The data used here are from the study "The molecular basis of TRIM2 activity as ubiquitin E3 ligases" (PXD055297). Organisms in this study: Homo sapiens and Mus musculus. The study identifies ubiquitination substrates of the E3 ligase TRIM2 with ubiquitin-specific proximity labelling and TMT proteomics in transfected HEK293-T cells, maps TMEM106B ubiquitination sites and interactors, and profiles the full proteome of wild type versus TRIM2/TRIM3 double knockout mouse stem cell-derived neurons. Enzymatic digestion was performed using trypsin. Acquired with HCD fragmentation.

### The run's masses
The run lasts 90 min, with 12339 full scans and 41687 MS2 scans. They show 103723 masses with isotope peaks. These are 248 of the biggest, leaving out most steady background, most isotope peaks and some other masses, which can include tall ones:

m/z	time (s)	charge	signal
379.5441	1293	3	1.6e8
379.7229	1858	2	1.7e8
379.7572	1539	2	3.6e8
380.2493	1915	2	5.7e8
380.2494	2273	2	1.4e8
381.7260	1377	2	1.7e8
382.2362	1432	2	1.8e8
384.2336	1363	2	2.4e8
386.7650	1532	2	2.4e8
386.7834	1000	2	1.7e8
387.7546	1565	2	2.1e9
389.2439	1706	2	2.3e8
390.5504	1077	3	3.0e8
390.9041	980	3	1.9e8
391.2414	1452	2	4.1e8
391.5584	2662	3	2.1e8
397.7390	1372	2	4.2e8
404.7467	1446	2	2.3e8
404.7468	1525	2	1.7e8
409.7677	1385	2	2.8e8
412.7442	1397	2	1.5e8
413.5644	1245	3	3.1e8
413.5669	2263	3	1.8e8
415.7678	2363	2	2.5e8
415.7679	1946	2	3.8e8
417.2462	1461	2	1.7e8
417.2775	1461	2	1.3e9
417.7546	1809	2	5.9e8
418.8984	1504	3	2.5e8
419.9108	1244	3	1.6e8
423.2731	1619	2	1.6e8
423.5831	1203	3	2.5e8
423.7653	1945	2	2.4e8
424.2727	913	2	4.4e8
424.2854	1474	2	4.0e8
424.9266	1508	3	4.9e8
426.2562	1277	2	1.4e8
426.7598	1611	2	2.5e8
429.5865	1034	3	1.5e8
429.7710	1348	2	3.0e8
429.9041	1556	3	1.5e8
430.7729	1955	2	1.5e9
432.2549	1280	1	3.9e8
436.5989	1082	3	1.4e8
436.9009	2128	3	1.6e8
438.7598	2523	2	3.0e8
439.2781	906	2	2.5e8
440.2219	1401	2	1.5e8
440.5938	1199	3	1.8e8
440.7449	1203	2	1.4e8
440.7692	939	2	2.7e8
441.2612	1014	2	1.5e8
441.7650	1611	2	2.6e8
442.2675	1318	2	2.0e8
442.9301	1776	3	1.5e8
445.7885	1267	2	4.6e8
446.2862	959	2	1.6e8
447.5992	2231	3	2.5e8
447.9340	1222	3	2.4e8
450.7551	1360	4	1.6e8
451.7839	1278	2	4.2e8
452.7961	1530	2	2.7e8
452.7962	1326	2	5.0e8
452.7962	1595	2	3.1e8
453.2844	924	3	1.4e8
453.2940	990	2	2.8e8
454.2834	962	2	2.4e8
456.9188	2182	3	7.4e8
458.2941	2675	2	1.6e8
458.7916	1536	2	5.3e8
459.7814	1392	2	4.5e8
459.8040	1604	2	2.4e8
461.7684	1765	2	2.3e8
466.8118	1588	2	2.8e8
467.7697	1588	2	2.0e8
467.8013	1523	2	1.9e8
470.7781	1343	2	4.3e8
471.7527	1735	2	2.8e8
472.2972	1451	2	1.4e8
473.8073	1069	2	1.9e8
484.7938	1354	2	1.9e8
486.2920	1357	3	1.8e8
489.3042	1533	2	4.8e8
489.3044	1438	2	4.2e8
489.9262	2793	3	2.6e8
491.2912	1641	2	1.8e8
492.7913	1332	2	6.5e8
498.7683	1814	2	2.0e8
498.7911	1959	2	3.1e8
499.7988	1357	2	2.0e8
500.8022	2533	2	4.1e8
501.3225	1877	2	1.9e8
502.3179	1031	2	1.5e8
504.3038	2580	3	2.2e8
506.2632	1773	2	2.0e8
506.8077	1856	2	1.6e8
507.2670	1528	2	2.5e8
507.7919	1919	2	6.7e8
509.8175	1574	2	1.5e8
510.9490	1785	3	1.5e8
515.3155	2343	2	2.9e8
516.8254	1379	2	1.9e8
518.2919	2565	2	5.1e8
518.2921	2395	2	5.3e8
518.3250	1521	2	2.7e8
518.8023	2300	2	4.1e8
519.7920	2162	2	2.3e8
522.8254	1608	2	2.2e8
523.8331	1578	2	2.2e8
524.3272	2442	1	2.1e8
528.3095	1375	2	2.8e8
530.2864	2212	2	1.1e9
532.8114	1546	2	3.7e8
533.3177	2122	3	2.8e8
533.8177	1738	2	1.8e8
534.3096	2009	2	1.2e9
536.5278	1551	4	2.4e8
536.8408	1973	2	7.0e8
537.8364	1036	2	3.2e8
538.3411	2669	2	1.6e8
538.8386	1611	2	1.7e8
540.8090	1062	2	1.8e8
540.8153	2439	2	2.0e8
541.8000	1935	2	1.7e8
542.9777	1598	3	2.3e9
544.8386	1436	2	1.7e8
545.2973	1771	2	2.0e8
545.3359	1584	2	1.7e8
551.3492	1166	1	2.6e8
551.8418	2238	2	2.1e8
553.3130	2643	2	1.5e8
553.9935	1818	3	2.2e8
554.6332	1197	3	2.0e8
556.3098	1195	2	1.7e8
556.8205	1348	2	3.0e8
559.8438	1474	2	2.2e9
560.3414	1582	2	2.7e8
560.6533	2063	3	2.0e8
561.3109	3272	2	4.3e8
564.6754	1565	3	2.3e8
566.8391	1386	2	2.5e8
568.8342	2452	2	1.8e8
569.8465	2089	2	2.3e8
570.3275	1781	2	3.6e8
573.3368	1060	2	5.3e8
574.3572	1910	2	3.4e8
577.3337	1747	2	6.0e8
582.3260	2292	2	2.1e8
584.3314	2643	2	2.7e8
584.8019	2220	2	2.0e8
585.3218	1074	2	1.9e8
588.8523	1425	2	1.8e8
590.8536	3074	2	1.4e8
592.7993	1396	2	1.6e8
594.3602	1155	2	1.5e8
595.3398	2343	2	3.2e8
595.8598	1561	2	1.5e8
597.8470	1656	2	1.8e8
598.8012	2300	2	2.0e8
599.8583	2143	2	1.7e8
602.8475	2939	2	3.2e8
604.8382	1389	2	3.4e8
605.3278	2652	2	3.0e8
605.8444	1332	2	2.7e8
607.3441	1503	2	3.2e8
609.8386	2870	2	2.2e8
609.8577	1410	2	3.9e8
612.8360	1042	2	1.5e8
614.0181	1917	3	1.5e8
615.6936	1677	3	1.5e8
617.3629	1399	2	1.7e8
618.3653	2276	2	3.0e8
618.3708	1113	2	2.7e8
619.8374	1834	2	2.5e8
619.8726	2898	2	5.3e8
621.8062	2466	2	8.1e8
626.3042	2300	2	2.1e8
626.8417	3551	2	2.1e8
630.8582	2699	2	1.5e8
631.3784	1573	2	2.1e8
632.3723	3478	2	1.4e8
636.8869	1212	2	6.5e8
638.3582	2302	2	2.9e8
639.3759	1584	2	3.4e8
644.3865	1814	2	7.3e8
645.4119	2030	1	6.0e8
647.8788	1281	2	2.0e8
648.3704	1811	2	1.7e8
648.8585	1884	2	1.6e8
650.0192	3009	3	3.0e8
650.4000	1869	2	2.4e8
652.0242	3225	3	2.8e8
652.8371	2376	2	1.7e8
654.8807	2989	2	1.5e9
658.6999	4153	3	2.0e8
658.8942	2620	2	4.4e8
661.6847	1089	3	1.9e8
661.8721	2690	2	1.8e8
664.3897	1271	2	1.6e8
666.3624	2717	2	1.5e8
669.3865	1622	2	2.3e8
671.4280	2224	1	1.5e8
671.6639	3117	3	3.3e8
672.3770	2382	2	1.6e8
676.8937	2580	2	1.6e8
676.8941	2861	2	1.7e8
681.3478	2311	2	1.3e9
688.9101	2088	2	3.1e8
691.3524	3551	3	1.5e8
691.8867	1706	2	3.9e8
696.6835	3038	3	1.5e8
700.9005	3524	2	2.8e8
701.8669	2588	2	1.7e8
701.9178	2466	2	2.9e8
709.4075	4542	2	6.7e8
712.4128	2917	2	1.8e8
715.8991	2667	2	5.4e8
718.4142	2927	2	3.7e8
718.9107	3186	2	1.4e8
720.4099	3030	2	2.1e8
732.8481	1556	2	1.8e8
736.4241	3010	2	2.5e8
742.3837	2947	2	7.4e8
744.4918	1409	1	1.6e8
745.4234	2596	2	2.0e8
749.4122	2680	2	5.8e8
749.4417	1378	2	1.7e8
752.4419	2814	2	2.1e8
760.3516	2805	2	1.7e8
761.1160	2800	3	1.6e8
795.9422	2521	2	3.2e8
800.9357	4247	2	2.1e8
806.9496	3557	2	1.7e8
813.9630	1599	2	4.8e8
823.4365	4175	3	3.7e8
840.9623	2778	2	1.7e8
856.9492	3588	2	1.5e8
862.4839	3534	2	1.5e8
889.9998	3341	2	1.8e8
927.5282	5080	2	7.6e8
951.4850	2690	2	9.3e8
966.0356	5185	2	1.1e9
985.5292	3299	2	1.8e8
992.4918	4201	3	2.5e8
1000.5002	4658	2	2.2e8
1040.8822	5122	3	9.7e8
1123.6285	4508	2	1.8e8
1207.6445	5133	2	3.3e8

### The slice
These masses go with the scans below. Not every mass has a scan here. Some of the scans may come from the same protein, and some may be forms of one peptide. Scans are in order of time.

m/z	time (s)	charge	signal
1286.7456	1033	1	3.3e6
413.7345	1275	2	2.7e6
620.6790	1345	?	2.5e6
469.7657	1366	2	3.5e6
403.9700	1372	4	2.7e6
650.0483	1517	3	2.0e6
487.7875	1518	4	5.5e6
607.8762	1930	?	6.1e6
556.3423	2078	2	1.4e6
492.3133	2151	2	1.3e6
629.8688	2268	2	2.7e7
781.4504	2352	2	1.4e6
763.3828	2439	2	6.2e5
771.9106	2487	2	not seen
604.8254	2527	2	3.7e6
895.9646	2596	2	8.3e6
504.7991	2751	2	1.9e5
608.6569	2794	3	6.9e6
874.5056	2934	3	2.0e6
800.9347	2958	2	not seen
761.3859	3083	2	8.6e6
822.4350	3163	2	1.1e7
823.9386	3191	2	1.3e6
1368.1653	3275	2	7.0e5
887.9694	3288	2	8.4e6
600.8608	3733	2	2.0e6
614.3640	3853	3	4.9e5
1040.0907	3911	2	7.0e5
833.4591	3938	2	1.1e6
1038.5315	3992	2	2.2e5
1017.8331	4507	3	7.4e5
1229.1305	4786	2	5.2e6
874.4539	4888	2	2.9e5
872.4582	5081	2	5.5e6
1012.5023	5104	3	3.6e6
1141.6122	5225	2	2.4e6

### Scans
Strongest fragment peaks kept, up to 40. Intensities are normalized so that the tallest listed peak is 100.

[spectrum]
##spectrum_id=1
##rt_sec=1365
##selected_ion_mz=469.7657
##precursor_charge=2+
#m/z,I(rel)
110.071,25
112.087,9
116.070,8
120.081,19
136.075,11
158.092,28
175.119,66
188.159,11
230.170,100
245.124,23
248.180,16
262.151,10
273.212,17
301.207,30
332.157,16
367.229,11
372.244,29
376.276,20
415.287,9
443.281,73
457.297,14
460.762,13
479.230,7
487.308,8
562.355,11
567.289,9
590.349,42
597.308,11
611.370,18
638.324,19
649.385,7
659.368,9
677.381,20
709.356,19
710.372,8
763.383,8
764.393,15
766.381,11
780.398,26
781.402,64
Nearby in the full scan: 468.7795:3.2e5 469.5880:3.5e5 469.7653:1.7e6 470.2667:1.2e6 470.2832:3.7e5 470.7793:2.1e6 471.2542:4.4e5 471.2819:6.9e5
Potential peptides: {"(tmt)-AAAFSSR": "99%"}
From: Cullin-7 (Cul7, Q8VE73)
Fragment annotation: 112.087 [R-NH3 immonium]; 120.081 [F immonium]; 158.092 [y1-NH3]; 175.119 [y1]; 230.170 [intact tag]; 245.124 [y2-NH3]; 262.151 [y2]; 273.212 [a1]; 301.207 [b1]; 332.157 [y3-NH3]; 372.244 [b2]; 415.287 [a3]; 443.281 [b3]; 460.762 [parent-H2O 2+]; 562.355 [a4]; 567.289 [y5]; 590.349 [b4]; 638.324 [y6]; 649.385 [a5]; 659.368 [b5-H2O]; 677.381 [b5]

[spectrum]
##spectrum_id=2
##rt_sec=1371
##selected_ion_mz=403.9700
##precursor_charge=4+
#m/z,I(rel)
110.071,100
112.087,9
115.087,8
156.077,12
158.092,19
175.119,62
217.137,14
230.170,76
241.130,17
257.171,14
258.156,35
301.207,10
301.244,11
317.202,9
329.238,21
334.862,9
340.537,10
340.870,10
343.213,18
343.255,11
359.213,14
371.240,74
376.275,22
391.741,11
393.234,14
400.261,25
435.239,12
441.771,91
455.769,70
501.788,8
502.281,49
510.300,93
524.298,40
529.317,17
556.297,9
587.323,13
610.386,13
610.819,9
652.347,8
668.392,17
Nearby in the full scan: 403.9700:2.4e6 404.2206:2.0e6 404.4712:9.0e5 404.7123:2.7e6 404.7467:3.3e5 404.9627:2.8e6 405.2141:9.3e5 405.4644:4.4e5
Potential peptides: {"(tmt)-VAERPQHMLM(ox)R": "60%", "(tmt)-VAERPQHM(ox)LMR": "40%"}
Localization is not certain.
From: Ribonucleoside-diphosphate reductase large subunit (Rrm1, P07742)
Fragment annotation, taking the likeliest candidate: 110.071 [H immonium]; 112.087 [R-NH3 immonium]; 158.092 [y1-NH3]; 175.119 [y1]; 230.170 [intact tag]; 258.156 [y2-CH4SO]; 301.244 [a1]; 329.238 [b1]; 343.213 [b4 2+]; 371.240 [y3-CH4SO]; 391.741 [b5 2+]; 435.239 [y3]; 455.769 [b6 2+]; 502.281 [y4-CH4SO]; 524.298 [b7 2+]; 529.317 [b3]; 668.392 [b4-NH3]

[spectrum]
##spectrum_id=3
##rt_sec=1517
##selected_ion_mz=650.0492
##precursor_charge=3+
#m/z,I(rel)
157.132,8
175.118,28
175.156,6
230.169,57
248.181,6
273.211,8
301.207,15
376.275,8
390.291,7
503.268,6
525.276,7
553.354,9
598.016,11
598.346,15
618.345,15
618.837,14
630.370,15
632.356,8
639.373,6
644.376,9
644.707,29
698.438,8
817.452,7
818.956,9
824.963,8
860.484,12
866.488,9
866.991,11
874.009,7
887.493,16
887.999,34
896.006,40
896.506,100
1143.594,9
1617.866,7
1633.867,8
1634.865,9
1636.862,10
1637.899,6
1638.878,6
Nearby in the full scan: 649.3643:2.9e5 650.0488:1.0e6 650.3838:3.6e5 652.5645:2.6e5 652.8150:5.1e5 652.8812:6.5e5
Potential peptides: {"(tmt)-ALK(tmt)EEEEK(tmt)ER": "90%"}
From: Ribonucleoside-diphosphate reductase large subunit (Rrm1, P07742)
Fragment annotation: 175.118 [y1]; 230.169 [intact tag]; 273.211 [a1]; 301.207 [b1]; 644.376 [b7 2+]

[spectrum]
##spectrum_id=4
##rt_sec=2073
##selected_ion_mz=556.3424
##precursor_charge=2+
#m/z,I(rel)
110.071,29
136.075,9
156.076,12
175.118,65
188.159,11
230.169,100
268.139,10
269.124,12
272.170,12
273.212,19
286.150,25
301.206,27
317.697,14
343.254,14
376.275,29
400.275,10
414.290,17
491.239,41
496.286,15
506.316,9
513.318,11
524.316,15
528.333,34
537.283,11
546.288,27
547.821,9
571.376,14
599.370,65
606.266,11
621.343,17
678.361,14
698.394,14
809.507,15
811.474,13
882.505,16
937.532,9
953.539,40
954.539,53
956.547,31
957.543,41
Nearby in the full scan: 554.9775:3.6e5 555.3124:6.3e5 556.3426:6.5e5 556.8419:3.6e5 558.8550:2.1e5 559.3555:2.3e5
Potential peptides: {"(tmt)-ALNAPIQR": "99%"}
From: Methylcrotonoyl-CoA carboxylase beta chain, mitochondrial (Mccc2, Q3ULD5)
Fragment annotation: 175.118 [y1]; 230.169 [intact tag]; 273.212 [a1]; 286.150 [y2-NH3]; 301.206 [b1]; 414.290 [b2]; 496.286 [y4-NH3]; 513.318 [y4]; 528.333 [b3]; 571.376 [a4]; 599.370 [b4]; 698.394 [y6]; 809.507 [b6]; 811.474 [y7]

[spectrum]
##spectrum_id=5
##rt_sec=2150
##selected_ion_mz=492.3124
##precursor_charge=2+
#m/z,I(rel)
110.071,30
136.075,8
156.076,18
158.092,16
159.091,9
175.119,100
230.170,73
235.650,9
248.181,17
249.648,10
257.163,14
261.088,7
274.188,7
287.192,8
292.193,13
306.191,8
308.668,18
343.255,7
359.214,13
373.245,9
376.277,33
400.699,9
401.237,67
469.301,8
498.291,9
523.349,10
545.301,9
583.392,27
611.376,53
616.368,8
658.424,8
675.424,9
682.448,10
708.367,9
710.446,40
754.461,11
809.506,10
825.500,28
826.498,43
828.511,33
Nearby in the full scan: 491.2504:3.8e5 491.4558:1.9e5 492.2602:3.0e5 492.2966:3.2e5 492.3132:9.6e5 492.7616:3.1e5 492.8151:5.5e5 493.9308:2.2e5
Potential peptides: {"(tmt)-GNPLVVR": "98%"}
From: Leucine-rich repeat-containing protein 58 (Lrrc58, Q3UGP9)
Fragment annotation: 158.092 [y1-NH3]; 175.119 [y1]; 230.170 [intact tag]; 257.163 [y2-NH3]; 274.188 [y2]; 287.192 [b1]; 373.245 [a2]; 401.237 [b2]; 498.291 [b3]; 583.392 [y5]; 611.376 [b4]; 682.448 [a5]; 710.446 [b5]; 809.506 [b6]

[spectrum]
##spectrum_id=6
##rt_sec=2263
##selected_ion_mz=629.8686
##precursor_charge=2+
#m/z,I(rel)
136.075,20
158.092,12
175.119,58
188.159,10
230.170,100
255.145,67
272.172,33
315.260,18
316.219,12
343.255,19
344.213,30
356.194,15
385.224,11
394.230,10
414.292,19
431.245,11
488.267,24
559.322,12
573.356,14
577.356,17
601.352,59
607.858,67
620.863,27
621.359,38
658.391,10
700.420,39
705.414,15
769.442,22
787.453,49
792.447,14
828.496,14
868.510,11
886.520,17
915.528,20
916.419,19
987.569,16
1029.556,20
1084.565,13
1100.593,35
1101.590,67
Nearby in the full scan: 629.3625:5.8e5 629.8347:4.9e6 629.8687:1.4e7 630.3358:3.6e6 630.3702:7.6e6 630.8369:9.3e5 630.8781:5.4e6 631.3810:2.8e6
Potential peptides: {"(tmt)-NSGLVSVTPR": "99%"}
From: Nuclear pore complex protein Nup133 (Nup133, Q8R0G9)
Fragment annotation: 158.092 [y1-NH3]; 175.119 [y1]; 230.170 [intact tag]; 255.145 [y2-NH3]; 272.172 [y2]; 316.219 [a1]; 344.213 [b1]; 356.194 [y3-NH3]; 431.245 [b2]; 488.267 [b3]; 559.322 [y5]; 573.356 [a4]; 601.352 [b4]; 620.863 [parent-H2O 2+]; 621.359 [parent-NH3 2+]; 658.391 [y6]; 700.420 [b5]; 769.442 [b6-H2O]; 787.453 [b6]; 828.496 [y8]; 868.510 [b7-H2O]; 886.520 [b7]; 915.528 [y9]; 987.569 [b8]

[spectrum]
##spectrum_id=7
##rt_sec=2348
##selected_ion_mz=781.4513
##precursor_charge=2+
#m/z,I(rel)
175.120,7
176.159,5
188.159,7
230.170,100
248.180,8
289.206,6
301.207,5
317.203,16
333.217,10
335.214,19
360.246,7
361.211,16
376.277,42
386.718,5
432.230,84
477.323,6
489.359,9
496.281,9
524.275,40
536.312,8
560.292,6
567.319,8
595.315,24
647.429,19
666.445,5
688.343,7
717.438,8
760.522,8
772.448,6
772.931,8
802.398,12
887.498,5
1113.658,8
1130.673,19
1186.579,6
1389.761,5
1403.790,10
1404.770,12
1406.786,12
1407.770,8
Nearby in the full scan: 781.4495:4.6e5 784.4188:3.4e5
Potential peptides: {"(tmt)-SN(deam)QQNLGTIK(tmt)": "99%"}
From: Ribonucleoside-diphosphate reductase large subunit (Rrm1, P07742)
Fragment annotation: 230.170 [intact tag]; 289.206 [a1]; 317.203 [b1]; 376.277 [y1]; 432.230 [b2]; 489.359 [y2]; 560.292 [b3]; 647.429 [y4]; 688.343 [b4]; 760.522 [y5]; 772.448 [parent-H2O 2+]; 772.931 [parent-NH3 2+]; 802.398 [b5]; 1113.658 [y8-NH3]; 1130.673 [y8]

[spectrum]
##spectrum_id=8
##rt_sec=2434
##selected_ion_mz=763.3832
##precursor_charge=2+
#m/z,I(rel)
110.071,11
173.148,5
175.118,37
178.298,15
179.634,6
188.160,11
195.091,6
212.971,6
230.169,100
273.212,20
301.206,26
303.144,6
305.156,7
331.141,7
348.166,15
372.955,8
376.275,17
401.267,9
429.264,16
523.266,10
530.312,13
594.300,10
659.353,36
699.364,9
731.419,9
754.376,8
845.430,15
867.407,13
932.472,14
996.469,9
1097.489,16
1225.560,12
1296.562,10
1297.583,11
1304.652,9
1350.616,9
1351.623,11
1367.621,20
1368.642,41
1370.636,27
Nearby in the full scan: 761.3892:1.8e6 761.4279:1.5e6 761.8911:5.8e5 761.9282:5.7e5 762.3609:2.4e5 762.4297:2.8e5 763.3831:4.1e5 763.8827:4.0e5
Potential peptides: {"(tmt)-AQTEWSAGTW(kyn)R": "90%"}
From: Secretory carrier-associated membrane protein 4 (Scamp4, Q9JKV5)
Fragment annotation: 175.118 [y1]; 230.169 [intact tag]; 273.212 [a1]; 301.206 [b1]; 348.166 [y2-NH3]; 401.267 [a2]; 429.264 [b2]; 523.266 [y4]; 530.312 [b3]; 594.300 [y5]; 659.353 [b4]; 754.376 [parent-H2O 2+]; 845.430 [b5]; 867.407 [y7]; 932.472 [b6]; 996.469 [y8]; 1097.489 [y9]; 1225.560 [y10]; 1351.623 [b10]

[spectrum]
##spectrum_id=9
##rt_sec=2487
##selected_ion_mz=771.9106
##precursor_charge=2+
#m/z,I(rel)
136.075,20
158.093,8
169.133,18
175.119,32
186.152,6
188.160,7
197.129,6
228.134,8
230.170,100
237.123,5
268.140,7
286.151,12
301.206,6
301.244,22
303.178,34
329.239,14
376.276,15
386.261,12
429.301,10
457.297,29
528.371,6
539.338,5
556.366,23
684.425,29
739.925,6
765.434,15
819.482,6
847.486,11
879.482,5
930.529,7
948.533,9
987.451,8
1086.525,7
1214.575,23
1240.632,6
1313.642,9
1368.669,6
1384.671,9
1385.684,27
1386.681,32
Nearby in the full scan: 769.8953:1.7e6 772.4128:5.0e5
Potential peptides: {"(tmt)-VGAVQYTYEQR": "99%"}
From: Vitrin (Vit, Q8VHI5)
Fragment annotation: 136.075 [Y immonium]; 158.093 [y1-NH3]; 175.119 [y1]; 228.134 [internal VQ]; 230.170 [intact tag]; 286.151 [y2-NH3]; 301.244 [a1]; 303.178 [y2]; 329.239 [b1]; 386.261 [b2]; 429.301 [a3]; 457.297 [b3]; 528.371 [a4]; 556.366 [b4]; 684.425 [b5]; 847.486 [b6]; 930.529 [b7-H2O]; 948.533 [b7]; 987.451 [y7]; 1086.525 [y8]; 1214.575 [y10]; 1240.632 [b9]

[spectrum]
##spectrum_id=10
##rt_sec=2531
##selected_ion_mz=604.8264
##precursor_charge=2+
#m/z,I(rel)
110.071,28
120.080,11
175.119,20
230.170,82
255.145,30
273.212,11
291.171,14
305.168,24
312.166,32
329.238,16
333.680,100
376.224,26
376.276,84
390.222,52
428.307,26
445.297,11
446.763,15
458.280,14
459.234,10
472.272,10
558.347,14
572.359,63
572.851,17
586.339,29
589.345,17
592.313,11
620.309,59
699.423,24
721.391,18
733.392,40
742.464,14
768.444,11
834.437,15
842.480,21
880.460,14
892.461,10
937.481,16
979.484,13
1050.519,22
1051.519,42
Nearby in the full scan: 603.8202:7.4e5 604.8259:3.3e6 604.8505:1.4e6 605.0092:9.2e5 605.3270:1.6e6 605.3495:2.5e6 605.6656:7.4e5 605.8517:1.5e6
Potential peptides: {"(tmt)-SSSELFGPR": "99%"}
From: Cullin-7 (Cul7, Q8VE73)
Fragment annotation: 120.080 [F immonium]; 175.119 [y1]; 230.170 [intact tag]; 255.145 [y2-NH3]; 312.166 [y3-NH3]; 459.234 [y4-NH3]; 589.345 [y5]; 592.313 [a4]; 620.309 [b4]; 733.392 [b5]; 880.460 [b6]; 937.481 [b7]

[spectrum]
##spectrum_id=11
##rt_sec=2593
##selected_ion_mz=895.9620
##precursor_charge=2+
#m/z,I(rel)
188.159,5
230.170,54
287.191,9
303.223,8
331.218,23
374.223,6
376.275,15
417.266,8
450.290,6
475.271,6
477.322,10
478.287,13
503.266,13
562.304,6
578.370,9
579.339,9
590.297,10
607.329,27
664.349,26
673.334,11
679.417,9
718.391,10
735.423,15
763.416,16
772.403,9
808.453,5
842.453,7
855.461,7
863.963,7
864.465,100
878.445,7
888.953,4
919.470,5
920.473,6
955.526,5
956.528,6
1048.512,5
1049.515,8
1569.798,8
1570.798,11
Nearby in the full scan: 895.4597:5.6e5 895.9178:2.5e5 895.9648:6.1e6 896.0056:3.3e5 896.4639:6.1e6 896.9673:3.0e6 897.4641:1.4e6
Potential peptides: {"(tmt)-GSESM(ox)VFETTTK(tmt)": "99%"}
From: Nuclear pore complex protein Nup133 (Nup133, Q8R0G9)
Fragment annotation: 230.170 [intact tag]; 287.191 [b1]; 374.223 [b2]; 376.275 [y1]; 475.271 [a3]; 477.322 [y2]; 503.266 [b3]; 562.304 [a4]; 578.370 [y3]; 590.297 [b4]; 673.334 [b5-CH4SO]; 679.417 [y4]; 772.403 [b6-CH4SO]; 808.453 [y5]; 863.963 [parent-CH4SO 2+]; 919.470 [b7-CH4SO]; 920.473 [b7-CH4SO 13C]; 955.526 [y6]; 1048.512 [b8-CH4SO]

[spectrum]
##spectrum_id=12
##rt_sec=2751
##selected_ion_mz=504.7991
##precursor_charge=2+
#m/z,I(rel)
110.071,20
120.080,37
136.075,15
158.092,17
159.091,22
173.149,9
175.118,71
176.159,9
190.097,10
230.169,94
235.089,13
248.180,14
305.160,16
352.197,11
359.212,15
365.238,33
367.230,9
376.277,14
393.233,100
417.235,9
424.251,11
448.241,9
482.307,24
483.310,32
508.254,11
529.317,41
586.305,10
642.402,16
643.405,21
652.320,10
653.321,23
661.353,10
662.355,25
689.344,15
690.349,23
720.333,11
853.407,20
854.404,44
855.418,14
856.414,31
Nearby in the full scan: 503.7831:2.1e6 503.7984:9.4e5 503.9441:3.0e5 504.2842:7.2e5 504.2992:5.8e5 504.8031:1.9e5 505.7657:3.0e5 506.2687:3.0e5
Potential peptides: no confident match

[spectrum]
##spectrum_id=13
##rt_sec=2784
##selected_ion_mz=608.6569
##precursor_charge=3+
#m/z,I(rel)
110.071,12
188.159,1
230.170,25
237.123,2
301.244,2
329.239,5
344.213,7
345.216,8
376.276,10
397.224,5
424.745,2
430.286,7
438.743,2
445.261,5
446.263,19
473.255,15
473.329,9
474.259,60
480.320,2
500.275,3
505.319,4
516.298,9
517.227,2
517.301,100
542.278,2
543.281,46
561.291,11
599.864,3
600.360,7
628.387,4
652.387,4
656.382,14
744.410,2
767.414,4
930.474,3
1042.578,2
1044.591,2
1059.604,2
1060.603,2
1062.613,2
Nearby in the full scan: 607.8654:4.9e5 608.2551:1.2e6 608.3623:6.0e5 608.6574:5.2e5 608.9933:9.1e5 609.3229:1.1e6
Potential peptides: {"(tmt)-VTPEHTYDFEK(tmt)": "99%"}
From: Ribonucleoside-diphosphate reductase large subunit (Rrm1, P07742)
Fragment annotation: 110.071 [H immonium]; 230.170 [intact tag]; 301.244 [a1]; 329.239 [b1]; 376.276 [y1]; 397.224 [b5 2+]; 430.286 [b2]; 438.743 [b6-H2O 2+]; 505.319 [y2]; 628.387 [a4]; 652.387 [y3]; 656.382 [b4]; 767.414 [y4]; 930.474 [y5]

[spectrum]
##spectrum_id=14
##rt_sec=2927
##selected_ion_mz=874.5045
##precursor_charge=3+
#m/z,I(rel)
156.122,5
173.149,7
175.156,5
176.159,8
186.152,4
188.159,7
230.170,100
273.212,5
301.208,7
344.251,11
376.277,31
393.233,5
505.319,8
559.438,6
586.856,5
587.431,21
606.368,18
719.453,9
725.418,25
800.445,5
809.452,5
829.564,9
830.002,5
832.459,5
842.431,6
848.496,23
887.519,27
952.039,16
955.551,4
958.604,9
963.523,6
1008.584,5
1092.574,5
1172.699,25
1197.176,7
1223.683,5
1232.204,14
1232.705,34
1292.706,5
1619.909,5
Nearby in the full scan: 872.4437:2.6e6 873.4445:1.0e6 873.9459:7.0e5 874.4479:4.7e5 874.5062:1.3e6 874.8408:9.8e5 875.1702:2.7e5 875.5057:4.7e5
Potential peptides: {"(tmt)-K(tmt)IEEVDK(tmt)EDEITEK(tmt)": "99%"}
From: Nucleolar protein 58 (Nop58, Q6DFW4)
Fragment annotation: 230.170 [intact tag]; 376.277 [y1]; 505.319 [y2]; 559.438 [a1]; 586.856 [b6 2+]; 587.431 [b1]; 606.368 [y3]; 719.453 [y4]; 725.418 [y8 2+]; 829.564 [b3]; 830.002 [b8 2+]; 832.459 [y10 2+]; 848.496 [y5]; 887.519 [b9 2+]; 952.039 [b10 2+]; 958.604 [b4]; 963.523 [y6]; 1008.584 [b11 2+]; 1092.574 [y7]; 1172.699 [b6]

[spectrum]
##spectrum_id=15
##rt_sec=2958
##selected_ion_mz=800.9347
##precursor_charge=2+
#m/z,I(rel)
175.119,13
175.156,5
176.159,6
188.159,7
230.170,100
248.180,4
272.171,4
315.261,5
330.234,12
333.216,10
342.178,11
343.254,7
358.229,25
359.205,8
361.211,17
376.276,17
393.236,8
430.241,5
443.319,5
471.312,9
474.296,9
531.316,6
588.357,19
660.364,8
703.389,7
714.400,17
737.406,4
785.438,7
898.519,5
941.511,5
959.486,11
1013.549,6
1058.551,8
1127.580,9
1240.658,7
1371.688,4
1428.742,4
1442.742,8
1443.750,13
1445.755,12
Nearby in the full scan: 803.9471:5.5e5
Potential peptides: {"(tmt)-MLGENGQVIAPSR": "99%"}
From: Cullin-7 (Cul7, Q8VE73)
Fragment annotation: 175.119 [y1]; 230.170 [intact tag]; 333.216 [a1]; 342.178 [y3-NH3]; 359.205 [y3]; 361.211 [b1]; 430.241 [y4]; 474.296 [b2]; 531.316 [b3]; 660.364 [b4]; 941.511 [y9]; 959.486 [b7]; 1058.551 [b8]; 1127.580 [y11]; 1240.658 [y12]

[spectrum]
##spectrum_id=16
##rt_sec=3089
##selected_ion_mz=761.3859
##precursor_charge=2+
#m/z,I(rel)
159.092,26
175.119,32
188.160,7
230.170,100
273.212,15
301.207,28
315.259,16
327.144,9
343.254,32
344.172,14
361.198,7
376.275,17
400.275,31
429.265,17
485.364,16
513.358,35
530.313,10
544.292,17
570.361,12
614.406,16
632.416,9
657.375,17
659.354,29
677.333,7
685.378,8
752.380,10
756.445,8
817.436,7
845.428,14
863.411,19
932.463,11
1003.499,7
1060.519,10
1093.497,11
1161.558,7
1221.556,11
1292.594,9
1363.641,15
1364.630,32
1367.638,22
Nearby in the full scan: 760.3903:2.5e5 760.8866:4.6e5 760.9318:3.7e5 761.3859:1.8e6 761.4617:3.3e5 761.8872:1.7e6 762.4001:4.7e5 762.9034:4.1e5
Relative to scan 8, this peptide measures about 3.99 Da lighter. Recurring here: that scan's b1, b2, b3, b4, b5, b6 and y1. Moved by the same mass: scan 8's y7 to 863.411, y9 to 1093.497, y10 to 1221.556.
Potential peptides: {"(tmt)-AQTEWSAGTWR": "99%"}
From: Secretory carrier-associated membrane protein 4 (Scamp4, Q9JKV5)
Fragment annotation: 159.092 [W immonium]; 175.119 [y1]; 230.170 [intact tag]; 273.212 [a1]; 301.207 [b1]; 344.172 [y2-NH3]; 361.198 [y2]; 429.265 [b2]; 530.313 [b3]; 659.354 [b4]; 677.333 [y6]; 752.380 [parent-H2O 2+]; 817.436 [a5]; 845.428 [b5]; 863.411 [y7]; 932.463 [b6]; 1003.499 [b7]; 1060.519 [b8]; 1093.497 [y9]; 1161.558 [b9]; 1221.556 [y10]

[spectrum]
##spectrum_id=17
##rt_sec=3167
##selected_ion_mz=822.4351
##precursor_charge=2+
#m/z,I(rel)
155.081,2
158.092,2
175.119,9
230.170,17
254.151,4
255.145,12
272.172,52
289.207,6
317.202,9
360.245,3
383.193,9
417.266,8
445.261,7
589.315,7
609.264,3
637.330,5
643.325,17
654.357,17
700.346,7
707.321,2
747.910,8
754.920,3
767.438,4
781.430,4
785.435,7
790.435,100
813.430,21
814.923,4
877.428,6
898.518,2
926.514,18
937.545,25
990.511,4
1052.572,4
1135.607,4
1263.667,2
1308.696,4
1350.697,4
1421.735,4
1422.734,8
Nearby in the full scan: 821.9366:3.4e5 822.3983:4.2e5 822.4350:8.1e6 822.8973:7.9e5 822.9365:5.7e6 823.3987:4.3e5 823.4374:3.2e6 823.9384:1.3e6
Potential peptides: {"(tmt)-SQM(ox)DGLIPGVEPR": "99%"}
From: Nucleolar protein 58 (Nop58, Q6DFW4)
Fragment annotation: 155.081 [internal PG]; 158.092 [y1-NH3]; 175.119 [y1]; 230.170 [intact tag]; 254.151 [internal PGV]; 255.145 [y2-NH3]; 272.172 [y2]; 289.207 [a1]; 317.202 [b1]; 383.193 [internal PGVE]; 417.266 [a2]; 445.261 [b2]; 637.330 [y6-NH3]; 643.325 [b4-CH4SO]; 654.357 [y6]; 700.346 [b5-CH4SO]; 707.321 [b4]; 767.438 [y7]; 790.435 [parent-CH4SO 2+]; 813.430 [parent-H2O 2+]; 877.428 [b6]; 926.514 [b7-CH4SO]; 937.545 [y9]; 990.511 [b7]; 1052.572 [y10]; 1135.607 [y11-CH4SO]; 1263.667 [y12-CH4SO]; 1308.696 [b11-CH4SO]

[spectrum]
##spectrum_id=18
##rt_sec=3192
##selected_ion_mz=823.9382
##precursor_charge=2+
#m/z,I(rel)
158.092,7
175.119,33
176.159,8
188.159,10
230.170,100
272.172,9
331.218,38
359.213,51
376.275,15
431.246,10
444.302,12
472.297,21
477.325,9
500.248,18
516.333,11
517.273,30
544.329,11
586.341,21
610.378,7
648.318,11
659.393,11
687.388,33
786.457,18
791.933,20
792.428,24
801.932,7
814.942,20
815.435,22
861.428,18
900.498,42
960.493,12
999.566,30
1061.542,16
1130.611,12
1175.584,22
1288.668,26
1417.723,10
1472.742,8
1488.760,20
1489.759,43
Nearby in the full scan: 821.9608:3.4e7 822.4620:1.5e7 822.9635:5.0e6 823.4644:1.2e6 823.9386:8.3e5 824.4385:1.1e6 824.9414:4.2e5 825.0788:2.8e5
Potential peptides: {"(tmt)-ELNTVNVMPSASR": "99%"}
From: Cullin-7 (Cul7, Q8VE73) (or a close relative)
Fragment annotation: 158.092 [y1-NH3]; 175.119 [y1]; 230.170 [intact tag]; 331.218 [a1]; 359.213 [b1]; 444.302 [a2]; 472.297 [b2]; 500.248 [y5-NH3]; 517.273 [y5]; 586.341 [b3]; 648.318 [y6]; 659.393 [a4]; 687.388 [b4]; 786.457 [b5]; 814.942 [parent-H2O 2+]; 815.435 [parent-NH3 2+]; 861.428 [y8]; 900.498 [b6]; 960.493 [y9]; 999.566 [b7]; 1061.542 [y10]; 1130.611 [b8]; 1175.584 [y11]; 1288.668 [y12]

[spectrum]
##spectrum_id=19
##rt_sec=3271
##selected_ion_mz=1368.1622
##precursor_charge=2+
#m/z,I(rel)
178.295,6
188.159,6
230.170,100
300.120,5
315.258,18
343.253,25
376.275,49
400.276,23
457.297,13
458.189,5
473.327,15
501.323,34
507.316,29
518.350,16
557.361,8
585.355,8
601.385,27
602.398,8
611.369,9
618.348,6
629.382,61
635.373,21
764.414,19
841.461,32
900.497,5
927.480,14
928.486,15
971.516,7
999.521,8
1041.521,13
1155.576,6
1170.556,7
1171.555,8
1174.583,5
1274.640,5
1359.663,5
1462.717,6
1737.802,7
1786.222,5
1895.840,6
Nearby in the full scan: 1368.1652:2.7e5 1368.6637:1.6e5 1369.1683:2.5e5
Potential peptides: {"(tmt)-LGTQPDSASSTYQENYEQMK(tmt)": "99%"}
From: Methylcrotonoyl-CoA carboxylase beta chain, mitochondrial (Mccc2, Q3ULD5)
Fragment annotation: 230.170 [intact tag]; 300.120 [internal PDS]; 315.258 [a1]; 343.253 [b1]; 376.275 [y1]; 400.276 [b2]; 458.189 [internal PDSAS]; 473.327 [a3]; 501.323 [b3]; 507.316 [y2]; 601.385 [a4]; 611.369 [b4-H2O]; 618.348 [y3-NH3]; 629.382 [b4]; 635.373 [y3]; 764.414 [y4]; 841.461 [b6]; 900.497 [a7]; 927.480 [y5]; 928.486 [b7]; 999.521 [b8]; 1041.521 [y6]; 1155.576 [b10-H2O]; 1170.556 [y7]; 1171.555 [y7 13C]; 1274.640 [b11]; 1359.663 [parent-NH3 2+]

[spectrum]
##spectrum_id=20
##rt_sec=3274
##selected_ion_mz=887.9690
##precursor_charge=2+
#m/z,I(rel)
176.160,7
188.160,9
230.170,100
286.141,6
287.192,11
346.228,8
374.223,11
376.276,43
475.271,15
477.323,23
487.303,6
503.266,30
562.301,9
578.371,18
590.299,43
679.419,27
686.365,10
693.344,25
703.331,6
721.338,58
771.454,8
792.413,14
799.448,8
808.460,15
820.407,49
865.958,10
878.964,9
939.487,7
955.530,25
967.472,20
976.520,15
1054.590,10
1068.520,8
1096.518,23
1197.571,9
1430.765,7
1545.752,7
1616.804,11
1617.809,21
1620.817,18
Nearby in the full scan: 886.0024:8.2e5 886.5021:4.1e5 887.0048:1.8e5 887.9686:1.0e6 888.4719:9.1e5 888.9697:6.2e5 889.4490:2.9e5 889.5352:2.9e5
Against scan 11, this peptide measures about 15.99 Da lighter. The peaks in common include that scan's b3, b4, y1, y2, y3, y4, y5 and y6.
Potential peptides: {"(tmt)-GSESMVFETTTK(tmt)": "99%"}
From: Nuclear pore complex protein Nup133 (Nup133, Q8R0G9)
Fragment annotation: 230.170 [intact tag]; 287.192 [b1]; 346.228 [a2]; 374.223 [b2]; 376.276 [y1]; 475.271 [a3]; 477.323 [y2]; 503.266 [b3]; 562.301 [a4]; 578.371 [y3]; 590.299 [b4]; 679.419 [y4]; 693.344 [a5]; 703.331 [b5-H2O]; 721.338 [b5]; 792.413 [a6]; 808.460 [y5]; 820.407 [b6]; 878.964 [parent-H2O 2+]; 939.487 [a7]; 955.530 [y6]; 967.472 [b7]; 1054.590 [y7]; 1068.520 [a8]; 1096.518 [b8]; 1197.571 [b9]

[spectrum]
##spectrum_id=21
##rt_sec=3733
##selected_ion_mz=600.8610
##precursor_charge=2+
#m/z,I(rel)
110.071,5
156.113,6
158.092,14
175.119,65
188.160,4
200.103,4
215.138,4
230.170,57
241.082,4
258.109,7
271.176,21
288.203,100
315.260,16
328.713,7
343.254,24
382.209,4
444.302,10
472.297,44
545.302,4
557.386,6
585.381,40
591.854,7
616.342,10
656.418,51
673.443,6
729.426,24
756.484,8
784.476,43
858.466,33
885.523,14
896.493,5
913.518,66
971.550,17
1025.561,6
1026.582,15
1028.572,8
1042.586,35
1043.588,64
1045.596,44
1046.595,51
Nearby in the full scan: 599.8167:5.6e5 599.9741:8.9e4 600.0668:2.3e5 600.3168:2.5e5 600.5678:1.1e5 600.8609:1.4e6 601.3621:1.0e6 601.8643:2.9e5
Potential peptides: {"(tmt)-LELAQELR": "99%"}
From: Cullin-7 (Cul7, Q8VE73)
Fragment annotation: 158.092 [y1-NH3]; 175.119 [y1]; 200.103 [internal AQ]; 230.170 [intact tag]; 258.109 [internal QE]; 271.176 [y2-NH3]; 288.203 [y2]; 315.260 [a1]; 343.254 [b1]; 444.302 [a2]; 472.297 [b2]; 545.302 [y4]; 557.386 [a3]; 585.381 [b3]; 591.854 [parent-H2O 2+]; 616.342 [y5]; 656.418 [b4]; 729.426 [y6]; 756.484 [a5]; 784.476 [b5]; 858.466 [y7]; 885.523 [a6]; 896.493 [b6-NH3]; 913.518 [b6]

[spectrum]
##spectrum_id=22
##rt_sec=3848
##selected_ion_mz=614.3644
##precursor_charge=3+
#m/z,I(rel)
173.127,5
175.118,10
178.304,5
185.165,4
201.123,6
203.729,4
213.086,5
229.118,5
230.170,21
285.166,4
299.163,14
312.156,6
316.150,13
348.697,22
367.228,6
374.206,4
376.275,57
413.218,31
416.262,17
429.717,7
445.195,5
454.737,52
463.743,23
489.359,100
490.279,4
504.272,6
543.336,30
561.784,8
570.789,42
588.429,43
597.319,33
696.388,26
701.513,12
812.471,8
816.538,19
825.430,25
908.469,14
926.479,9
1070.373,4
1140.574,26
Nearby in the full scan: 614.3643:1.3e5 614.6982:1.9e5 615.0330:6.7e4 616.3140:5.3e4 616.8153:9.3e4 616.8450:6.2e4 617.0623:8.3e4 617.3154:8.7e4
Potential peptides: {"(tmt)-HTEVETVDLVLK(tmt)": "99%"}
From: Protein DENND6A (Dennd6a, Q8BH65)
Fragment annotation: 173.127 [internal TV-CO]; 201.123 [internal TV]; 229.118 [internal EV]; 230.170 [intact tag]; 299.163 [b3 2+]; 316.150 [internal TVD]; 348.697 [b4 2+]; 367.228 [b1]; 376.275 [y1]; 413.218 [b5 2+]; 445.195 [internal ETVD]; 454.737 [b6-H2O 2+]; 463.743 [b6 2+]; 489.359 [y2]; 504.272 [b7-H2O 2+]; 561.784 [b8-H2O 2+]; 570.789 [b8 2+]; 588.429 [y3]; 597.319 [b3]; 696.388 [b4]; 701.513 [y4]; 816.538 [y5]; 825.430 [b5]; 908.469 [b6-H2O]; 926.479 [b6]; 1140.574 [b8]

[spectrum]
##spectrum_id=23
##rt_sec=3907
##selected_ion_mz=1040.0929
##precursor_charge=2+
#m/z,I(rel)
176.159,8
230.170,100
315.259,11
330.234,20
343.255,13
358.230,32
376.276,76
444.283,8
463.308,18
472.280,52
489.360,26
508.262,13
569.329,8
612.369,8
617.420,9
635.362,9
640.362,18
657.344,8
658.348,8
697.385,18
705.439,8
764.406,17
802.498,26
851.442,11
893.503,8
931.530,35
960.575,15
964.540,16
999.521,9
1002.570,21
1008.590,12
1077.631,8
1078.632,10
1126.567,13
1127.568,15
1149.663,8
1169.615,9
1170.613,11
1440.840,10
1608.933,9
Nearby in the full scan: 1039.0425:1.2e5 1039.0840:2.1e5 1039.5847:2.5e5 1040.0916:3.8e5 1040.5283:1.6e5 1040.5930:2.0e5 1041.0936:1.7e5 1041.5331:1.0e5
Potential peptides: {"(tmt)-QNPAGPVAIAPELESK(tmt)": "99%"}
From: Neutral amino acid transporter A (Slc1a4, O35874)
Fragment annotation: 230.170 [intact tag]; 330.234 [a1]; 358.230 [b1]; 376.276 [y1]; 444.283 [a2]; 463.308 [y2]; 472.280 [b2]; 569.329 [b3]; 612.369 [a4]; 640.362 [b4]; 697.385 [b5]; 705.439 [y4]; 893.503 [b7]; 931.530 [y6]; 964.540 [b8]; 1002.570 [y7]; 1077.631 [b9]; 1078.632 [b9 13C]

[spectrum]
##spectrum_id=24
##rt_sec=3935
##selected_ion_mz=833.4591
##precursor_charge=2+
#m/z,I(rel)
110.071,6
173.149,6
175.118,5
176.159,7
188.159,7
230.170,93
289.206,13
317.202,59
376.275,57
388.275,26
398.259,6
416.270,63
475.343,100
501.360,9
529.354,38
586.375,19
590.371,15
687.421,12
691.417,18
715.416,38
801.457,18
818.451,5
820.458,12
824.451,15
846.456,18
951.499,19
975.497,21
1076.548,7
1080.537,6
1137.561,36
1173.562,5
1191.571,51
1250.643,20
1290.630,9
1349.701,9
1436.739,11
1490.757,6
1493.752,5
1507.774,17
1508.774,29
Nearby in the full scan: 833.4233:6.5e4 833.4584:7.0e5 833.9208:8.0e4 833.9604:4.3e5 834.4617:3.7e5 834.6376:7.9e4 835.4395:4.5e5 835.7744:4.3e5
Potential peptides: {"(tmt)-SVLGEMETDVK(tmt)": "99%"}
From: Cullin-7 (Cul7, Q8VE73)
Fragment annotation: 230.170 [intact tag]; 289.206 [a1]; 317.202 [b1]; 376.275 [y1]; 388.275 [a2]; 398.259 [b2-H2O]; 416.270 [b2]; 475.343 [y2]; 501.360 [a3]; 529.354 [b3]; 586.375 [b4]; 590.371 [y3]; 687.421 [a5]; 691.417 [y4]; 715.416 [b5]; 820.458 [y5]; 824.451 [parent-H2O 2+]; 846.456 [b6]; 951.499 [y6]; 975.497 [b7]; 1076.548 [b8]; 1080.537 [y7]; 1137.561 [y8]; 1173.562 [b9-H2O]; 1191.571 [b9]; 1250.643 [y9]; 1290.630 [b10]; 1349.701 [y10]

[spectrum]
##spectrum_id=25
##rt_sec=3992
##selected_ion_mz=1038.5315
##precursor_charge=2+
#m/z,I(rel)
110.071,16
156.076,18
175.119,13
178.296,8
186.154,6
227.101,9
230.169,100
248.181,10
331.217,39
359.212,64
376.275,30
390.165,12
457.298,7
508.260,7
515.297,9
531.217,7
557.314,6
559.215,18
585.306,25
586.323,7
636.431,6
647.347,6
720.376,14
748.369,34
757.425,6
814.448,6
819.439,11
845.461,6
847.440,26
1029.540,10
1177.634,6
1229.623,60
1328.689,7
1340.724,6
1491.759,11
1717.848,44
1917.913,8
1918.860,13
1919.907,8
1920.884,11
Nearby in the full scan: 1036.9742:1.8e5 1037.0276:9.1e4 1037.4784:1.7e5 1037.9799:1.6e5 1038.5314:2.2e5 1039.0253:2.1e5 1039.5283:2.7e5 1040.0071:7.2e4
Potential peptides: {"(tmt)-EPEYVPWTATSGPSGIR": "90%"}
From: Nuclear pore complex protein Nup133 (Nup133, Q8R0G9)
Fragment annotation: 175.119 [y1]; 227.101 [internal PE]; 230.169 [intact tag]; 331.217 [a1]; 359.212 [b1]; 390.165 [internal PEY]; 557.314 [a3]; 585.306 [b3]; 586.323 [y6]; 720.376 [a4]; 748.369 [b4]; 819.439 [a5]; 847.440 [b5]; 1229.623 [y12]; 1328.689 [y13]; 1491.759 [y14]; 1717.848 [y16]

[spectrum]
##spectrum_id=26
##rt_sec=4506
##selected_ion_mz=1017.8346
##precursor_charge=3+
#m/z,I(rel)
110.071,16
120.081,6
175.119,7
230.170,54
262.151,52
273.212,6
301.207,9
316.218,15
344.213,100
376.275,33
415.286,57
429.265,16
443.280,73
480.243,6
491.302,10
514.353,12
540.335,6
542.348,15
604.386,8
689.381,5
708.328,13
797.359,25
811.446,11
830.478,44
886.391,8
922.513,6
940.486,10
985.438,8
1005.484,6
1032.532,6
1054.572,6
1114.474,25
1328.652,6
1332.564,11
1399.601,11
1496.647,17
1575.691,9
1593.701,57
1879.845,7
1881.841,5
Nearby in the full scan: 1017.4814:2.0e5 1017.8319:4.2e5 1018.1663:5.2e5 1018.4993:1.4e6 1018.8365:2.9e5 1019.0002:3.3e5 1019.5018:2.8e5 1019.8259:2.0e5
Potential peptides: {"(tmt)-AQIM(ox)ADELFSSHTDLDSDPELDK(tmt)": "90%"}
From: Nuclear pore complex protein Nup133 (Nup133, Q8R0G9)
Fragment annotation: 110.071 [H immonium]; 120.081 [F immonium]; 230.170 [intact tag]; 273.212 [a1]; 301.207 [b1]; 376.275 [y1]; 429.265 [b2]; 491.302 [y2]; 514.353 [a3]; 542.348 [b3]; 604.386 [y3]; 689.381 [b4]; 811.446 [b6-CH4SO]; 830.478 [y5]; 940.486 [b7-CH4SO]; 1032.532 [y7]
Likely co-fragmented peptide: (tmt)-NVPPGLDEYNPFSDSR, 2+, precursor 1018.50. Ions: 175.119 [y1]; 262.151 [y2]; 443.280 [b2]; 540.335 [b3]; 708.328 [y6]; 922.513 [b7]; 985.438 [y8]; 1114.474 [y9]; 1399.601 [y12]

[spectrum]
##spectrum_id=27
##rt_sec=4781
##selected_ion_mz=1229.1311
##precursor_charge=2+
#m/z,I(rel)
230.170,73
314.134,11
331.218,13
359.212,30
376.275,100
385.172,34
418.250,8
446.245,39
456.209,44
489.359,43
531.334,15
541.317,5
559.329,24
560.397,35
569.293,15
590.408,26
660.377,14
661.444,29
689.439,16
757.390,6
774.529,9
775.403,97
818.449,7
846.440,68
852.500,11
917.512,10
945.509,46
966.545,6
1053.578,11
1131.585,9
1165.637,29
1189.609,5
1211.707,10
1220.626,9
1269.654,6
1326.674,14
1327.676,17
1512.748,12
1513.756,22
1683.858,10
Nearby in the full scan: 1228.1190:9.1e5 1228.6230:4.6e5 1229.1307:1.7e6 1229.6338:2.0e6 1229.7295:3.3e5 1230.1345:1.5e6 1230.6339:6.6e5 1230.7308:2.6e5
Potential peptides: {"(tmt)-ESITDAVWGSESNYEAIK(tmt)": "99%"}
From: Nuclear pore complex protein Nup133 (Nup133, Q8R0G9)
Fragment annotation: 230.170 [intact tag]; 331.218 [a1]; 359.212 [b1]; 376.275 [y1]; 418.250 [a2]; 446.245 [b2]; 489.359 [y2]; 531.334 [a3]; 541.317 [b3-H2O]; 559.329 [b3]; 560.397 [y3]; 660.377 [b4]; 689.439 [y4]; 757.390 [b5-H2O]; 775.403 [b5]; 818.449 [a6]; 846.440 [b6]; 852.500 [y5]; 917.512 [a7]; 945.509 [b7]; 966.545 [y6]; 1053.578 [y7]; 1131.585 [b8]; 1220.626 [parent-NH3 2+]; 1269.654 [y9]; 1326.674 [y10]; 1327.676 [y10 13C]; 1512.748 [y11]; 1513.756 [y11 13C]

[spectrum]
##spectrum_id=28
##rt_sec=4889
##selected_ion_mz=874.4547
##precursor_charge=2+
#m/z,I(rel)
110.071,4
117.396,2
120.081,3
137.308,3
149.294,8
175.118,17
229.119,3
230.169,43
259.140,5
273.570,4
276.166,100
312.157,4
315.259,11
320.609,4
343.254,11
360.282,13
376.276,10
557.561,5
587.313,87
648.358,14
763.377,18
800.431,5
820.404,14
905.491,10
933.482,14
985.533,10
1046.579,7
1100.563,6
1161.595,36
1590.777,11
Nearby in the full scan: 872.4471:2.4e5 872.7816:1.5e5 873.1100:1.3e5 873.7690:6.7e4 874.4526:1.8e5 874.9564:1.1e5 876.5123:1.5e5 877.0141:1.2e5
Potential peptides: {"(tmt)-LW(kyn)DDGIIDPVDTR": "90%"}
From: Methylcrotonoyl-CoA carboxylase beta chain, mitochondrial (Mccc2, Q3ULD5)
Fragment annotation: 175.118 [y1]; 229.119 [internal ID]; 230.169 [intact tag]; 259.140 [y2-NH3]; 276.166 [y2]; 312.157 [internal DPV]; 315.259 [a1]; 343.254 [b1]; 587.313 [y5]; 648.358 [b3]; 763.377 [b4]; 820.404 [b5]; 905.491 [a6]; 933.482 [b6]; 985.533 [y9]; 1046.579 [b7]; 1100.563 [y10]; 1161.595 [b8]

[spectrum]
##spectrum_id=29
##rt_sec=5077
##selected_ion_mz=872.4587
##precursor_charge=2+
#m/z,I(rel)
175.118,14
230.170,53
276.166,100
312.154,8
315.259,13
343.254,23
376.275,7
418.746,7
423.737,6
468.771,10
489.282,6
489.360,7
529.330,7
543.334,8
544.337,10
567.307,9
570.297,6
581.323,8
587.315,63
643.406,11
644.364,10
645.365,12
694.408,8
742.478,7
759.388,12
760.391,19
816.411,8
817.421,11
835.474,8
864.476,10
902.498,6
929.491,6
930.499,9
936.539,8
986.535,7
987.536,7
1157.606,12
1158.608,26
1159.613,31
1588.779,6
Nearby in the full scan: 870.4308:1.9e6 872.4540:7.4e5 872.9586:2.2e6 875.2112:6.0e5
Compared with scan 28, the neutral mass is about 3.99 Da lighter. Shared peaks include that scan's b1, y1, y2 and y5. Shifted by that mass: that scan's b3 to 644.364, b4 to 759.388, b5 to 816.411, b6 to 929.491, b8 to 1157.606.
Potential peptides: {"(tmt)-LWDDGIIDPVDTR": "99%"}
From: Methylcrotonoyl-CoA carboxylase beta chain, mitochondrial (Mccc2, Q3ULD5)
Fragment annotation: 175.118 [y1]; 230.170 [intact tag]; 276.166 [y2]; 312.154 [internal DPV]; 315.259 [a1]; 343.254 [b1]; 529.330 [b2]; 587.315 [y5]; 644.364 [b3]; 759.388 [b4]; 816.411 [b5]; 929.491 [b6]; 1157.606 [b8]

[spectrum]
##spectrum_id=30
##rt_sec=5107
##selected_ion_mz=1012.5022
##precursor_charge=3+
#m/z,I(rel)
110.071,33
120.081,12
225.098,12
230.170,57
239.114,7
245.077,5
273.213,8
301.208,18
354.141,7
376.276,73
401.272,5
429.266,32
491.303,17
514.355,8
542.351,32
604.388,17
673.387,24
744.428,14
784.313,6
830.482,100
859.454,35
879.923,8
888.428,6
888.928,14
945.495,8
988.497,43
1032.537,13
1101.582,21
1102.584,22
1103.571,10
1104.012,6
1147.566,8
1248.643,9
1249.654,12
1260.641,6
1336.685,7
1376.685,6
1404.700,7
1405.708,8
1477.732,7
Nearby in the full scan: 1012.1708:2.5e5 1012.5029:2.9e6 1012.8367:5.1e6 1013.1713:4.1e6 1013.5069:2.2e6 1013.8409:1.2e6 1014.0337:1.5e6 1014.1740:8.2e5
Compared with scan 26, this peptide measures about 16.00 Da lighter. Shared peaks include that scan's b1, b2, b3, y1, y2, y3, y5 and y7. Moved by the same mass: that scan's b4 to 673.387.
Potential peptides: {"(tmt)-AQIMADELFSSHTDLDSDPELDK(tmt)": "99%"}
From: Nuclear pore complex protein Nup133 (Nup133, Q8R0G9)
Fragment annotation: 110.071 [H immonium]; 120.081 [F immonium]; 225.098 [internal SH]; 230.170 [intact tag]; 239.114 [internal HT]; 245.077 [internal DE]; 273.213 [a1]; 301.208 [b1]; 354.141 [internal HTD]; 376.276 [y1]; 401.272 [a2]; 429.266 [b2]; 491.303 [y2]; 514.355 [a3]; 542.351 [b3]; 604.388 [y3]; 673.387 [b4]; 744.428 [b5]; 830.482 [y5]; 859.454 [b6]; 888.428 [b14 2+]; 988.497 [b7]; 1032.537 [y7]; 1101.582 [b8]; 1102.584 [b8 13C]; 1147.566 [y8]; 1248.643 [b9]; 1249.654 [b9 13C]; 1404.700 [b11-H2O]; 1405.708 [b11-H2O 13C]

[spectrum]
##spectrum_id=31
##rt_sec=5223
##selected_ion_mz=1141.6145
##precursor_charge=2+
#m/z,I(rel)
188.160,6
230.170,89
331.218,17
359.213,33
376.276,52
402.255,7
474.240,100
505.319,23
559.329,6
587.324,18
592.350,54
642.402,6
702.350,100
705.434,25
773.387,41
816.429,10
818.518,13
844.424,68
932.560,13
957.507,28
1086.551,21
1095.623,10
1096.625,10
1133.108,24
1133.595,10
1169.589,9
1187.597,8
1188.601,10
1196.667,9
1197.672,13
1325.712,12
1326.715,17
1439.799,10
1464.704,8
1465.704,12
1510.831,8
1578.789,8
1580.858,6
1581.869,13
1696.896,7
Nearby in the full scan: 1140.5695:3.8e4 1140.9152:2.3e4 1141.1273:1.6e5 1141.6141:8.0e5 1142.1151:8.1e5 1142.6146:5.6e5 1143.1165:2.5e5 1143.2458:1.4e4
Potential peptides: {"(tmt)-EDIDAAIETYNLLSEK(tmt)": "99%"}
From: Ribonucleoside-diphosphate reductase large subunit (Rrm1, P07742)
Fragment annotation: 230.170 [intact tag]; 331.218 [a1]; 359.213 [b1]; 376.276 [y1]; 474.240 [b2]; 505.319 [y2]; 559.329 [a3]; 587.324 [b3]; 592.350 [y3]; 702.350 [b4]; 705.434 [y4]; 773.387 [b5]; 816.429 [a6]; 818.518 [y5]; 844.424 [b6]; 932.560 [y6]; 957.507 [b7]; 1086.551 [b8]; 1095.623 [y7]; 1096.625 [y7 13C]; 1133.108 [parent-NH3 2+]; 1169.589 [b9-H2O]; 1187.597 [b9]; 1188.601 [b9 13C]; 1196.667 [y8]; 1197.672 [y8 13C]; 1325.712 [y9]; 1326.715 [y9 13C]; 1464.704 [b11]; 1465.704 [b11 13C]; 1580.858 [y12]

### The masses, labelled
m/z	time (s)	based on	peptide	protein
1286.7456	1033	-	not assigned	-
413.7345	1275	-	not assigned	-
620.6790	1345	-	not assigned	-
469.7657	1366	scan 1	(tmt)-AAAFSSR	Cul7
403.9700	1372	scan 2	(tmt)-VAERPQHMLM(ox)R (site uncertain)	Rrm1
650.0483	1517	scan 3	(tmt)-ALK(tmt)EEEEK(tmt)ER	Rrm1
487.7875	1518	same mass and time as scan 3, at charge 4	(tmt)-ALK(tmt)EEEEK(tmt)ER	Rrm1
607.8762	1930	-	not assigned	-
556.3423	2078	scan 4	(tmt)-ALNAPIQR	Mccc2
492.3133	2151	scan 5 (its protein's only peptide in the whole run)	(tmt)-GNPLVVR	Lrrc58 (rests on one peptide)
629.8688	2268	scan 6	(tmt)-NSGLVSVTPR	Nup133
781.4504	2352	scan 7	(tmt)-SN(deam)QQNLGTIK(tmt)	Rrm1
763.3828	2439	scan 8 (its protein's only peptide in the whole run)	(tmt)-AQTEWSAGTW(kyn)R	Scamp4 (rests on one peptide)
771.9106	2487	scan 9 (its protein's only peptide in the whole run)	(tmt)-VGAVQYTYEQR	Vit (rests on one peptide)
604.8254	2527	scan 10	(tmt)-SSSELFGPR	Cul7
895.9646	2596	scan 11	(tmt)-GSESM(ox)VFETTTK(tmt)	Nup133
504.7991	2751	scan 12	not assigned	-
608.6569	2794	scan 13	(tmt)-VTPEHTYDFEK(tmt)	Rrm1
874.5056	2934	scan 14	(tmt)-K(tmt)IEEVDK(tmt)EDEITEK(tmt)	Nop58
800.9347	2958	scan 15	(tmt)-MLGENGQVIAPSR	Cul7
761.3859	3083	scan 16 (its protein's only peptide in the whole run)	(tmt)-AQTEWSAGTWR	Scamp4 (rests on one peptide)
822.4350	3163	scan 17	(tmt)-SQM(ox)DGLIPGVEPR	Nop58
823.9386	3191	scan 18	(tmt)-ELNTVNVMPSASR	Cul7 (or a close relative)
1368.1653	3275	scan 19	(tmt)-LGTQPDSASSTYQENYEQMK(tmt)	Mccc2
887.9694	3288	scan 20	(tmt)-GSESMVFETTTK(tmt)	Nup133
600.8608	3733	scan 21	(tmt)-LELAQELR	Cul7
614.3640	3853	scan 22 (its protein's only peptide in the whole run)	(tmt)-HTEVETVDLVLK(tmt)	Dennd6a (rests on one peptide)
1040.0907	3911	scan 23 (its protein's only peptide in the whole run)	(tmt)-QNPAGPVAIAPELESK(tmt)	Slc1a4 (rests on one peptide)
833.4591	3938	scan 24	(tmt)-SVLGEMETDVK(tmt)	Cul7
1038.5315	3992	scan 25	(tmt)-EPEYVPWTATSGPSGIR	Nup133
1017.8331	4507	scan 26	(tmt)-AQIM(ox)ADELFSSHTDLDSDPELDK(tmt)	Nup133
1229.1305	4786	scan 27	(tmt)-ESITDAVWGSESNYEAIK(tmt)	Nup133
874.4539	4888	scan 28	(tmt)-LW(kyn)DDGIIDPVDTR	Mccc2
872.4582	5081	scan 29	(tmt)-LWDDGIIDPVDTR	Mccc2
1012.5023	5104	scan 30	(tmt)-AQIMADELFSSHTDLDSDPELDK(tmt)	Nup133
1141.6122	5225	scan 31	(tmt)-EDIDAAIETYNLLSEK(tmt)	Rrm1

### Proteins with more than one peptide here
- Scans 1, 10, 15, 18, 21 and 24: 6 peptides of Cullin-7 (Cul7, Q8VE73). These scans cover residues 80-92, 103-113, 745-752, 898-910, 1065-1071 and 1161-1169 of its 1689 residues. 1 of the peptides could also come from a close relative.
- Scans 2, 3, 7, 13 and 31: 5 peptides of Ribonucleoside-diphosphate reductase large subunit (Rrm1, P07742). These scans cover residues 163-173, 181-196, 415-424, 455-465 and 763-772 of its 792 residues.
- Scans 4, 19, 28 and 29: 3 peptides of Methylcrotonoyl-CoA carboxylase beta chain, mitochondrial (Mccc2, Q3ULD5). These scans cover residues 31-50, 526-538 and 548-555 of its 563 residues.
- Scans 6, 11, 20, 25, 26, 27 and 30: 5 peptides of Nuclear pore complex protein Nup133 (Nup133, Q8R0G9). These scans cover residues 317-334, 466-475, 497-508, 536-558 and 758-774 of its 1155 residues.
- Scans 14 and 17: 2 peptides of Nucleolar protein 58 (Nop58, Q6DFW4). These scans cover residues 121-133 and 444-457 of its 536 residues.